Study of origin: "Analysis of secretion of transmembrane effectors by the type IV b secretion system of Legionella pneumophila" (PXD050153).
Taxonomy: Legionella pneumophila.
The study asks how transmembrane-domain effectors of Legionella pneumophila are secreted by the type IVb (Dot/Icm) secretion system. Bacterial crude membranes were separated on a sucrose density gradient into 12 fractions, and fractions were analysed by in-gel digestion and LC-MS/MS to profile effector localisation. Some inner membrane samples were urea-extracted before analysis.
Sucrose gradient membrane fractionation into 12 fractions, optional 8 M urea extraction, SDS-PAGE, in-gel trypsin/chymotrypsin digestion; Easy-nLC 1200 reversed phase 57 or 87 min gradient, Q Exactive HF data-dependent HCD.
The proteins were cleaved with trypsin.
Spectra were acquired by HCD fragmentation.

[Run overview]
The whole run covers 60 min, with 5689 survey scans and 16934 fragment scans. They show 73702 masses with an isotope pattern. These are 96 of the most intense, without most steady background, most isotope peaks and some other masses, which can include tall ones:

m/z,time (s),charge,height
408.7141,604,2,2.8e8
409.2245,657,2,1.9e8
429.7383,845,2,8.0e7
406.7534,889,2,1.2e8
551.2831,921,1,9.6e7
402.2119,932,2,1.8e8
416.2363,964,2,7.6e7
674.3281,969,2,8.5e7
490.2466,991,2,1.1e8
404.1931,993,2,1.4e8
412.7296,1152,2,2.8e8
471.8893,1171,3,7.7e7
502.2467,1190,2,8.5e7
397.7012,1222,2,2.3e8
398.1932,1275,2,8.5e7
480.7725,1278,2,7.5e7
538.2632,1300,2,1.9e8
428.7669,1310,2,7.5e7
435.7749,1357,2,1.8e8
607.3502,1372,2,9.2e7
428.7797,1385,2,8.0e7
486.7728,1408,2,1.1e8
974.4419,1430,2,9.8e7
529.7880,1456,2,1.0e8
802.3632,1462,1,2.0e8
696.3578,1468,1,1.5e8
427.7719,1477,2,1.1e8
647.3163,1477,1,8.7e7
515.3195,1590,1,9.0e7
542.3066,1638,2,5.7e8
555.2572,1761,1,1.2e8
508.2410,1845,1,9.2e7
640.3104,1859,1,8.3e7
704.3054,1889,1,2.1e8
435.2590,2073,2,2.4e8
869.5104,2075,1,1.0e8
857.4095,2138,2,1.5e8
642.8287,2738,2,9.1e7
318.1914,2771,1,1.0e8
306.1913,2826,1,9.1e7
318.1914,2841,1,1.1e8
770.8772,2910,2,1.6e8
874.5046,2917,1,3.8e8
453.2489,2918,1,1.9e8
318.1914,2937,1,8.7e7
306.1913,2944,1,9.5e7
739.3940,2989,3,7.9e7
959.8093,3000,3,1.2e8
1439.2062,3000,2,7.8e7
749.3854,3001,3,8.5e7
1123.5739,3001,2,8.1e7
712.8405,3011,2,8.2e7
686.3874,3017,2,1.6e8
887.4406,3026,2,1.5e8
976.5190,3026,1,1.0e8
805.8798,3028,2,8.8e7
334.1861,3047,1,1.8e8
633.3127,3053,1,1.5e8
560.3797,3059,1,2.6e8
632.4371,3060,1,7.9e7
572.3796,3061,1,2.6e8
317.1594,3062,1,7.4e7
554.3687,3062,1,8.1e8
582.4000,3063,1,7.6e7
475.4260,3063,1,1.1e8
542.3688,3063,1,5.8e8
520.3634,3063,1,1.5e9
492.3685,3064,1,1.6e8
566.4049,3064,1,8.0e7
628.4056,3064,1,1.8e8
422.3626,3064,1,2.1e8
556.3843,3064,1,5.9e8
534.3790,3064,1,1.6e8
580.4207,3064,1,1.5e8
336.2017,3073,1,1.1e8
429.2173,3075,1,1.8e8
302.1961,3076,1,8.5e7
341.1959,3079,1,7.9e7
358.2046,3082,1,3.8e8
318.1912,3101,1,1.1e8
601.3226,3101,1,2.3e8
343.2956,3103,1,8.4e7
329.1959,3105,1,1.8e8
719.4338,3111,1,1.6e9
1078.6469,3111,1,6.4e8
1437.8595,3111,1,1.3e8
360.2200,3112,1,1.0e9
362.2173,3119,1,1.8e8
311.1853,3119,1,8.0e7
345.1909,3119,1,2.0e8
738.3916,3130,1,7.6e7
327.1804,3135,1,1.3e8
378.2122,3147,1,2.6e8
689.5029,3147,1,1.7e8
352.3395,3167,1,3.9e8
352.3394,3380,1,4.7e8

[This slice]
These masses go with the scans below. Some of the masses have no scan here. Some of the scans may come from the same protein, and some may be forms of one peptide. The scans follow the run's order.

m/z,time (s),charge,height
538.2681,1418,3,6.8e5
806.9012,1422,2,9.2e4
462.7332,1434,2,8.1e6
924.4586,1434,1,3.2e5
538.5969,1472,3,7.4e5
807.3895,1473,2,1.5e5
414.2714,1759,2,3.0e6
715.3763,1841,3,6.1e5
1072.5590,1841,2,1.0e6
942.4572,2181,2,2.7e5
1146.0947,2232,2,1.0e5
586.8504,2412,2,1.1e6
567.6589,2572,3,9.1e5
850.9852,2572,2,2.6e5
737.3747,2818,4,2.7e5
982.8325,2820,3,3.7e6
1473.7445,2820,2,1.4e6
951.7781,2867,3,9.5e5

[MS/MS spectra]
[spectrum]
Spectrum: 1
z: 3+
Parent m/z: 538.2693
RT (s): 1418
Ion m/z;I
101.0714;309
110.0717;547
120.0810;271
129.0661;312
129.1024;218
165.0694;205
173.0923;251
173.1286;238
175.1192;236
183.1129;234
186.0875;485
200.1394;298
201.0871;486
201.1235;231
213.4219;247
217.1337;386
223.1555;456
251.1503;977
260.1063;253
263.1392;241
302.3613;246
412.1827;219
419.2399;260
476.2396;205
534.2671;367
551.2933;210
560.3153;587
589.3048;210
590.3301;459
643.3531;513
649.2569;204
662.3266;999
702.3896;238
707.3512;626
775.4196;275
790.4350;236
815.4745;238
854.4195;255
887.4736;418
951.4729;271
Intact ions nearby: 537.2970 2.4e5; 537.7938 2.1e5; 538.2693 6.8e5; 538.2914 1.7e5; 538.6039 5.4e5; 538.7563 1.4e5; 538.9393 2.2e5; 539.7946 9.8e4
Matches:
  HLPADQPFM[+15.9949]NGTLR, 0.99
Protein: Acyl-coenzyme A dehydrogenase (JBJ86_06495, A0AAN5T0Y3)
Identified fragments: immonium Q 101.07, immonium H 110.07, immonium F 120.08, y1 175.12, a2 223.16, b2 251.15, int PADQ 412.18, b4 419.24, y8++ 476.24, b5 534.27, y5 560.32, y6-CH4SO 643.35, b6 662.33, y6 707.35, y7 854.42, y8-CH4SO 887.47, y8 951.47

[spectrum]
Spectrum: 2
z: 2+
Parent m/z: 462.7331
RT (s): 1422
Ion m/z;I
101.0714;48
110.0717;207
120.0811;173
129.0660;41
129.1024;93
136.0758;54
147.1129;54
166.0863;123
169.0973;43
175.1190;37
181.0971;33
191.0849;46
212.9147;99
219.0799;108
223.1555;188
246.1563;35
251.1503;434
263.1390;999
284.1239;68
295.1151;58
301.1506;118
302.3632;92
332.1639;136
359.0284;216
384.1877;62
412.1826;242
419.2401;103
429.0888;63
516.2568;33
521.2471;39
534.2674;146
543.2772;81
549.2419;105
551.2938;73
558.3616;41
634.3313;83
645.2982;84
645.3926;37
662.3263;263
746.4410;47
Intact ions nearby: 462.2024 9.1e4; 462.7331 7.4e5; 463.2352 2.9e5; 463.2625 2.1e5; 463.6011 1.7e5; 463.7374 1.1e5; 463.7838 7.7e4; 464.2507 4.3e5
Relative to scan 1, this peptide measures about 688.33 Da lighter. Shared peaks include scan 1's b2, b4, b5 and b6. Shifted by that mass: that scan's y7 to 166.09 (y1 here), y8 to 263.14 (y2 here).
Matches:
  HLPADQPF, 0.98
Protein: Acyl-coenzyme A dehydrogenase (JBJ86_06495, A0AAN5T0Y3)
Identified fragments: immonium Q 101.07, immonium H 110.07, immonium F 120.08, y1 166.09, int PA 169.10, a2 223.16, b2 251.15, y2 263.14, int PAD 284.12, int PADQ 412.18, b4 419.24, b5-H2O 516.26, b5 534.27, a6 634.33, b6-NH3 645.30, b6 662.33

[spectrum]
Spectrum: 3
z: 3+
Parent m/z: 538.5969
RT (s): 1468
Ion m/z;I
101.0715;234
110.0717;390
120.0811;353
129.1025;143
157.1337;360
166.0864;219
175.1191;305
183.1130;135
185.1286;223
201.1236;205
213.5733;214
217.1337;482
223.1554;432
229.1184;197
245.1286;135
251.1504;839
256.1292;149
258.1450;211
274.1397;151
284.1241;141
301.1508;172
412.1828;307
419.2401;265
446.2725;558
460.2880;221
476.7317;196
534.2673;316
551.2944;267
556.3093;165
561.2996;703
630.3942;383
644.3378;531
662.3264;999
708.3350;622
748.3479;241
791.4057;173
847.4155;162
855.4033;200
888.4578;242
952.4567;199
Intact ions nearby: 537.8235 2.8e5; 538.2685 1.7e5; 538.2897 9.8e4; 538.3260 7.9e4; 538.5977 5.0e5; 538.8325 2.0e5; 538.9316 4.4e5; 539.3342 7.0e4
Relative to scan 1, the neutral mass is about 0.98 Da heavier. Recurring here: scan 1's b2, b4, b5, b6 and y1. Shifted by that mass, divided by the ion's charge: that scan's y5 to 561.30, y6 to 708.34, y7 to 855.40, y8 to 952.46, y8++ to 476.73.
Matches:
  HLPADQPFM[+15.9949]N[+0.9840]GTLR, 0.99
Protein: Acyl-coenzyme A dehydrogenase (JBJ86_06495, A0AAN5T0Y3)
Identified fragments: immonium Q 101.07, immonium H 110.07, immonium F 120.08, y1 175.12, int PF-CO 217.13, a2 223.16, int PF 245.13, b2 251.15, int PAD 284.12, int PADQ 412.18, b4 419.24, y4 446.27, y8++ 476.73, b5 534.27, y5 561.30, y6-CH4SO 644.34, b6 662.33, y6 708.34, y7-CH4SO 791.41, y7 855.40, y8-CH4SO 888.46, y8 952.46

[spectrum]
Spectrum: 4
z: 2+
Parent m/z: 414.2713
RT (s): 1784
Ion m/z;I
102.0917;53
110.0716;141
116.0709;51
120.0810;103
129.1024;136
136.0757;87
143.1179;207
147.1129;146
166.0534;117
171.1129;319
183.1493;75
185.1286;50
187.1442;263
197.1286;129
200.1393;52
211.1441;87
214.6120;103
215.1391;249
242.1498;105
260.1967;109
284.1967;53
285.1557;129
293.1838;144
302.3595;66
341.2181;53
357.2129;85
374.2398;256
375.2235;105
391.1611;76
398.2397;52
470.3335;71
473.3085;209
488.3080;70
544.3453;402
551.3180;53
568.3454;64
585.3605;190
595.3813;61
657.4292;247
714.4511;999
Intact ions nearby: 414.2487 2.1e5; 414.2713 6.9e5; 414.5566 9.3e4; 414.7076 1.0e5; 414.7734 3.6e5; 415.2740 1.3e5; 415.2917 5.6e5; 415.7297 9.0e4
Matches:
  IGLAVNLK, 0.99
Protein: Acyl-coenzyme A dehydrogenase (JBJ86_06495, A0AAN5T0Y3)
Identified fragments: y1-H2O 129.10, a2 143.12, y1 147.11, b2 171.11, int LA 185.13, int GLA 242.15, y2 260.20, b3 284.20, int AVN 285.16, int GLAV 341.22, y3-NH3 357.21, y3 374.24, int LAVN 398.24, y4 473.31, y5 544.35, b6-NH3 551.32, b6 568.35, y6 657.43, y7 714.45

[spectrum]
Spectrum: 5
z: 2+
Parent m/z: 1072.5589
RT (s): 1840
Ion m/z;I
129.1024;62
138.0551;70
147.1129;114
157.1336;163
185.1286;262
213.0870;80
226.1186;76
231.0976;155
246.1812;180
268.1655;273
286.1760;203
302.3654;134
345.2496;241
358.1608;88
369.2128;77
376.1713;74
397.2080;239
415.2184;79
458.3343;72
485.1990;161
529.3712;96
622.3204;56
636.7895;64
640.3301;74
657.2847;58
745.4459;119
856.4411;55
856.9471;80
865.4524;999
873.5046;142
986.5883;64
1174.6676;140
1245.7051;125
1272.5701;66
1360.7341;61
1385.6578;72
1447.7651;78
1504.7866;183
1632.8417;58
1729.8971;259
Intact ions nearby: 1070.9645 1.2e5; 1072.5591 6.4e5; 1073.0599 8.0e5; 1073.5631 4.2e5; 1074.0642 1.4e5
Matches:
  ALTEPGAGSDATSIQSEAIVVK, 0.99
Protein: Acyl-coenzyme A dehydrogenase (JBJ86_06495, A0AAN5T0Y3)
Identified fragments: y1-H2O 129.10, y1 147.11, a2 157.13, b2 185.13, int TE-H2O 213.09, int PGA 226.12, int TE 231.10, y2 246.18, b3-H2O 268.17, b3 286.18, y3 345.25, b4-H2O 397.21, b4 415.22, y4 458.33, int PGAGSD 485.20, y5 529.37, b7-H2O 622.32, b7 640.33, y7 745.45, y18-H2O++ 856.44, y18-NH3++ 856.95, y18++ 865.45, y8 873.50, y9 986.59, y11 1174.67, y12 1245.71, y13 1360.73, y14 1447.77, y15 1504.79, y17 1632.84, y18 1729.90

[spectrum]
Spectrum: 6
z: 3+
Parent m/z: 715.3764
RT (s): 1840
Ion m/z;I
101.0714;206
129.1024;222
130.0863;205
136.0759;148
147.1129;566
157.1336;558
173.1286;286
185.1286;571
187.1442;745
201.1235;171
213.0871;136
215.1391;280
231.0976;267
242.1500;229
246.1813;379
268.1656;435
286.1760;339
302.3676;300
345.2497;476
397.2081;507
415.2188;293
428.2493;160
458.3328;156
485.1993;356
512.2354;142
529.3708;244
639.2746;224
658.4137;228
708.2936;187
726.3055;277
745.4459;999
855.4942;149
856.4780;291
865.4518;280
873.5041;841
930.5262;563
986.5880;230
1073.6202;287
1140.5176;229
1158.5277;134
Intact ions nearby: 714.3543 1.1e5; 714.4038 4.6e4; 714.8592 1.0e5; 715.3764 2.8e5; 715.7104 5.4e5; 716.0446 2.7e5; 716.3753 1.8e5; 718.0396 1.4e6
The same neutral mass as scan 5, at another charge and at about the same time. Shared peaks include that scan's y2, y3, y4, y5, y7, y8, y9 and y18++.
Matches:
  ALTEPGAGSDATSIQSEAIVVK, 0.99
Protein: Acyl-coenzyme A dehydrogenase (JBJ86_06495, A0AAN5T0Y3)
Identified fragments: immonium Q 101.07, y1-H2O 129.10, y1-NH3 130.09, y1 147.11, a2 157.13, y3++ 173.13, b2 185.13, int LT-CO 187.14, int SI 201.12, int TE-H2O 213.09, int LT 215.14, int TE 231.10, int IQ 242.15, y2 246.18, b3-H2O 268.17, b3 286.18, y3 345.25, b4-H2O 397.21, b4 415.22, y8-H2O++ 428.25, y4 458.33, int PGAGSD 485.20, y5 529.37, y6 658.41, y7 745.45, y8-H2O 855.49, y8-NH3 856.48, y18++ 865.45, y8 873.50, y9 986.59, y10 1073.62, b13-H2O 1140.52, b13 1158.53

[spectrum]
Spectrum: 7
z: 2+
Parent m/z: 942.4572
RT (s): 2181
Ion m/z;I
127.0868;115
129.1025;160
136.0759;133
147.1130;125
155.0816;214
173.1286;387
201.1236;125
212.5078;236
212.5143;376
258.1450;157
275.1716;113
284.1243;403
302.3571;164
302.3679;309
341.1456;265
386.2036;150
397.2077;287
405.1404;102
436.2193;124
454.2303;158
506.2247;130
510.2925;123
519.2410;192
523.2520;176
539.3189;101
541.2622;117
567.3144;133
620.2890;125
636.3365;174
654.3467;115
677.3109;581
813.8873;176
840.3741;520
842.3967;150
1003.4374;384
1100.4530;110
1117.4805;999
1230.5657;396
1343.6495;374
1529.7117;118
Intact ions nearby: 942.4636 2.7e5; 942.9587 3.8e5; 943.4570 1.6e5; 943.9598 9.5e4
Matches:
  SLGPGELINYYGTDEQK, 0.99
Protein: Acyl-coenzyme A dehydrogenase (JBJ86_06495, A0AAN5T0Y3)
Identified fragments: int GP-CO 127.09, y1-H2O 129.10, immonium Y 136.08, y1 147.11, int GP 155.08, a2 173.13, b2 201.12, b3 258.15, y2 275.17, int PGE 284.12, int GPGE 341.15, y3-H2O 386.20, int PGEL 397.21, int PGELI 510.29, y4 519.24, b6-H2O 523.25, b6 541.26, y5 620.29, b7-H2O 636.34, b7 654.35, y6 677.31, y14++ 813.89, y7 840.37, y15++ 842.40, y8 1003.44, y9-NH3 1100.45, y9 1117.48, y10 1230.57, y11 1343.65, y13 1529.71

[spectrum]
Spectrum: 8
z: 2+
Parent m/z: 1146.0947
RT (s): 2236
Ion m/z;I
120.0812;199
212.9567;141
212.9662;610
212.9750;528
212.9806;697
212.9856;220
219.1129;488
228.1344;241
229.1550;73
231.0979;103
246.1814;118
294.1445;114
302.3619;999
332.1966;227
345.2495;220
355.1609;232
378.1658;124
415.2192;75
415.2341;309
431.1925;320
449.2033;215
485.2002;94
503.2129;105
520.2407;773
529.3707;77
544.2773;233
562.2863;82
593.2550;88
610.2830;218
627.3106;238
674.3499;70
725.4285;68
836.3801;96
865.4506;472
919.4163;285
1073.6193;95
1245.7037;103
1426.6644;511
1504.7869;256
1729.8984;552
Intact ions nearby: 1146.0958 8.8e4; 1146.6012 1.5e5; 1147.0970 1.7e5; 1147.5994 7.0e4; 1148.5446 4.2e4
Compared with scan 6, this peptide measures about 147.07 Da heavier. The peaks in common include that scan's y2, y3, y5, y10 and y18++. Moved by the same mass: that scan's b2 to 332.20 (b3 here), b4 to 562.29 (b5 here).
Matches:
  FALTEPGAGSDATSIQSEAIVVK, 0.90
Protein: Acyl-coenzyme A dehydrogenase (JBJ86_06495, A0AAN5T0Y3)
Identified fragments: immonium F 120.08, b2 219.11, y2-NH3 229.16, y2 246.18, b3 332.20, y3 345.25, int EPGA 355.16, int ALTE 415.22, b4-H2O 415.23, int PGAGSD 485.20, y5 529.37, b5-H2O 544.28, b5 562.29, y18++ 865.45, y10 1073.62, y12 1245.70, y15 1504.79, y18 1729.90

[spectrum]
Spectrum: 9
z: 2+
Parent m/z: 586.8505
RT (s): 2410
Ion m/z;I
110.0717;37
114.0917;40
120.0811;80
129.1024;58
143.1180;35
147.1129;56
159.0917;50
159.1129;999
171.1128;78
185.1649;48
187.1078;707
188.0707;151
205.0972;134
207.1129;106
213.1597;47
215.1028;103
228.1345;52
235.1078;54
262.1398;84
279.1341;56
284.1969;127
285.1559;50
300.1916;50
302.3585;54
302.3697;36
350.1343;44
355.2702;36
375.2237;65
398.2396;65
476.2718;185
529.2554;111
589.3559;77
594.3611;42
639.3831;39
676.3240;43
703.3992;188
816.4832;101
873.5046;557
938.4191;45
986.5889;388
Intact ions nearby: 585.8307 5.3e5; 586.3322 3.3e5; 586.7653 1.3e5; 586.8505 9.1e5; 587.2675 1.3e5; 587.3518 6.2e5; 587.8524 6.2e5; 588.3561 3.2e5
Matches:
  SVLGLNITLDK, 0.99
Protein: Acyl-coenzyme A dehydrogenase (JBJ86_06495, A0AAN5T0Y3)
Identified fragments: y1-H2O 129.10, int LG-CO 143.12, y1 147.11, a2 159.11, int LG 171.11, int VL-CO 185.16, b2 187.11, int VL 213.16, int LN 228.13, y2 262.14, int LGL 284.20, int GLN 285.16, b3 300.19, y3 375.22, int LGLN 398.24, y4 476.27, y5 589.36, y6 703.40, y7 816.48, y8 873.50, y9 986.59

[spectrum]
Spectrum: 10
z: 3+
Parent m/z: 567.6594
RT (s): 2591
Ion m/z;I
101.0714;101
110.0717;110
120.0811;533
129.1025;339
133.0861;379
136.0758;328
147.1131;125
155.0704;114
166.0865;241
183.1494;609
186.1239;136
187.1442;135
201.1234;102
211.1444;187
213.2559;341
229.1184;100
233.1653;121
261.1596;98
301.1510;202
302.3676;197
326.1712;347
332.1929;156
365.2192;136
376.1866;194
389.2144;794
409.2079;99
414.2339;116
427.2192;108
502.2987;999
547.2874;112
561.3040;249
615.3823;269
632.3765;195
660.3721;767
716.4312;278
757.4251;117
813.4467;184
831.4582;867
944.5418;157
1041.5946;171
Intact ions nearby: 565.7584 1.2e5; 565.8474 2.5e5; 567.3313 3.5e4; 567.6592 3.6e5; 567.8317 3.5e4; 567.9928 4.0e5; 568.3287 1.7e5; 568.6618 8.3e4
Matches:
  GKDIFVPIDTIIGGQK, 0.99
Protein: Acyl-coenzyme A dehydrogenase (JBJ86_06495, A0AAN5T0Y3)
Identified fragments: immonium Q 101.07, immonium F 120.08, y1-H2O 129.10, y1 147.11, int PI-CO 183.15, b2 186.12, int DI-CO 201.12, int PI 211.14, int DI 229.12, int IF-CO 233.17, int IF 261.16, b3 301.15, int PID 326.17, y3 332.19, int DIF 376.19, y4 389.21, b4 414.23, int PIDT 427.22, y5 502.30, b5 561.30, y6 615.38, a6 632.38, b6 660.37, y7 716.43, b7 757.43, y8-H2O 813.45, y8 831.46, y9 944.54, y10 1041.59

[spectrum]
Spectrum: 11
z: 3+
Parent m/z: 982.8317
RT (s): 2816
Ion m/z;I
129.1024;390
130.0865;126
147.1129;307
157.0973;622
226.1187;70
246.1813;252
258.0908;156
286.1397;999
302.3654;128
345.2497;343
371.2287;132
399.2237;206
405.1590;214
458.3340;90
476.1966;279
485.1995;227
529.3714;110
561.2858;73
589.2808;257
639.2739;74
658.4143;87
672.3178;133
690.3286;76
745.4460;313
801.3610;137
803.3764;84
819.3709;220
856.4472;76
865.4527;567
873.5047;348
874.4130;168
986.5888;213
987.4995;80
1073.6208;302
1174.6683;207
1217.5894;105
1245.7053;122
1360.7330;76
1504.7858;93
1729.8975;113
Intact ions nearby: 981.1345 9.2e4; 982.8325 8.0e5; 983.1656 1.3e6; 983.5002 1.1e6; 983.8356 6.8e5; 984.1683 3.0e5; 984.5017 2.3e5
Relative to scan 8, the neutral mass is about 655.30 Da heavier. The peaks in common include that scan's y2, y3, y5, y10, y12, y15, y18 and y18++. Moved by the same mass: scan 8's b2 to 874.41 (b8 here), b3 to 987.50 (b9 here), b5 to 1217.59 (b11 here).
Matches:
  GVEIPC[+57.0215]FALTEPGAGSDATSIQSEAIVVK, 0.99
Protein: Acyl-coenzyme A dehydrogenase (JBJ86_06495, A0AAN5T0Y3)
Identified fragments: a2 129.10, y1-NH3 130.09, y1 147.11, b2 157.10, int PGA 226.12, y2 246.18, int PC[+57.0215] 258.09, b3 286.14, y3 345.25, a4 371.23, b4 399.22, int PC[+57.0215]F 405.16, y4 458.33, int PC[+57.0215]FA 476.20, int PGAGSD 485.20, y5 529.37, int PC[+57.0215]FAL 589.28, y6 658.41, int PC[+57.0215]FALT 690.33, y7 745.45, b7 803.38, y18-H2O++ 856.45, y18++ 865.45, y8 873.50, b8 874.41, y9 986.59, b9 987.50, y10 1073.62, y11 1174.67, b11 1217.59, y12 1245.71, y13 1360.73, y15 1504.79, y18 1729.90

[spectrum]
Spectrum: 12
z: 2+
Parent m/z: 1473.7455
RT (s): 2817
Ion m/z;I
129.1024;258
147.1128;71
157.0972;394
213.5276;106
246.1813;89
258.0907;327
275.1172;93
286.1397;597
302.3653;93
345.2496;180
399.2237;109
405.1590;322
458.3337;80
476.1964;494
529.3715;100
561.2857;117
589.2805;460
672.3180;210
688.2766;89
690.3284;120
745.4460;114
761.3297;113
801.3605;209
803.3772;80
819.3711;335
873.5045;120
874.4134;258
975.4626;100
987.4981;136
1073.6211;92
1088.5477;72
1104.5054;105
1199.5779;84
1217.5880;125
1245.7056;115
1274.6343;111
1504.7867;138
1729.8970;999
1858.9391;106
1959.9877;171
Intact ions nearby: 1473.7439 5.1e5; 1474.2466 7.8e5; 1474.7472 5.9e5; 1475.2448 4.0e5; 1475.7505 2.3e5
Same neutral mass as scan 11, in a different charge state and at about the same time. Shared peaks include scan 11's y4, y5, y7, y8, y10, y12, y15 and y18.
Matches:
  GVEIPC[+57.0215]FALTEPGAGSDATSIQSEAIVVK, 0.99
Protein: Acyl-coenzyme A dehydrogenase (JBJ86_06495, A0AAN5T0Y3)
Identified fragments: a2 129.10, y1 147.11, b2 157.10, y2 246.18, int PC[+57.0215] 258.09, b3 286.14, y3 345.25, b4 399.22, int PC[+57.0215]F 405.16, y4 458.33, int PC[+57.0215]FA 476.20, y5 529.37, int PC[+57.0215]FAL 589.28, int PC[+57.0215]FALT 690.33, y7 745.45, b7 803.38, y8 873.50, b8 874.41, b9 987.50, y10 1073.62, b10 1088.55, b11-H2O 1199.58, b11 1217.59, y12 1245.71, y25++ 1274.63, y15 1504.79, y18 1729.90, y19 1858.94, y20 1959.99

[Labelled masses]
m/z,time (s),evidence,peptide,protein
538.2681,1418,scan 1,HLPADQPFM[+15.9949]NGTLR,Acyl-coenzyme A dehydrogenase (A0AAN5T0Y3)
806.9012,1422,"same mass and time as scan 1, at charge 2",HLPADQPFM[+15.9949]NGTLR,Acyl-coenzyme A dehydrogenase (A0AAN5T0Y3)
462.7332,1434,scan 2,HLPADQPF,Acyl-coenzyme A dehydrogenase (A0AAN5T0Y3)
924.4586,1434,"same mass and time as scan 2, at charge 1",HLPADQPF,Acyl-coenzyme A dehydrogenase (A0AAN5T0Y3)
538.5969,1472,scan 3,HLPADQPFM[+15.9949]N[+0.9840]GTLR,Acyl-coenzyme A dehydrogenase (A0AAN5T0Y3)
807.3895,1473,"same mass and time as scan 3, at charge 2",HLPADQPFM[+15.9949]N[+0.9840]GTLR,Acyl-coenzyme A dehydrogenase (A0AAN5T0Y3)
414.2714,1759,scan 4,IGLAVNLK,Acyl-coenzyme A dehydrogenase (A0AAN5T0Y3)
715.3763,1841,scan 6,ALTEPGAGSDATSIQSEAIVVK,Acyl-coenzyme A dehydrogenase (A0AAN5T0Y3)
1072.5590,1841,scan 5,ALTEPGAGSDATSIQSEAIVVK,Acyl-coenzyme A dehydrogenase (A0AAN5T0Y3)
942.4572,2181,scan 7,SLGPGELINYYGTDEQK,Acyl-coenzyme A dehydrogenase (A0AAN5T0Y3)
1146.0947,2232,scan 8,FALTEPGAGSDATSIQSEAIVVK,Acyl-coenzyme A dehydrogenase (A0AAN5T0Y3)
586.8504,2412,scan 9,SVLGLNITLDK,Acyl-coenzyme A dehydrogenase (A0AAN5T0Y3)
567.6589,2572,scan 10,GKDIFVPIDTIIGGQK,Acyl-coenzyme A dehydrogenase (A0AAN5T0Y3)
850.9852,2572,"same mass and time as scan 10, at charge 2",GKDIFVPIDTIIGGQK,Acyl-coenzyme A dehydrogenase (A0AAN5T0Y3)
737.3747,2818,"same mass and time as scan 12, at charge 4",GVEIPC[+57.0215]FALTEPGAGSDATSIQSEAIVVK,Acyl-coenzyme A dehydrogenase (A0AAN5T0Y3)
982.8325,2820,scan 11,GVEIPC[+57.0215]FALTEPGAGSDATSIQSEAIVVK,Acyl-coenzyme A dehydrogenase (A0AAN5T0Y3)
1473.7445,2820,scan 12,GVEIPC[+57.0215]FALTEPGAGSDATSIQSEAIVVK,Acyl-coenzyme A dehydrogenase (A0AAN5T0Y3)
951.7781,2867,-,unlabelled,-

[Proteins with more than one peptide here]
- Scans 1, 2, 3, 4, 5, 6, 7, 8, 9, 10, 11 and 12: 9 peptides of Acyl-coenzyme A dehydrogenase (JBJ86_06495, A0AAN5T0Y3). These scans cover residues 207-223, 233-261, 268-278, 290-297 and 329-358 of its 812 residues.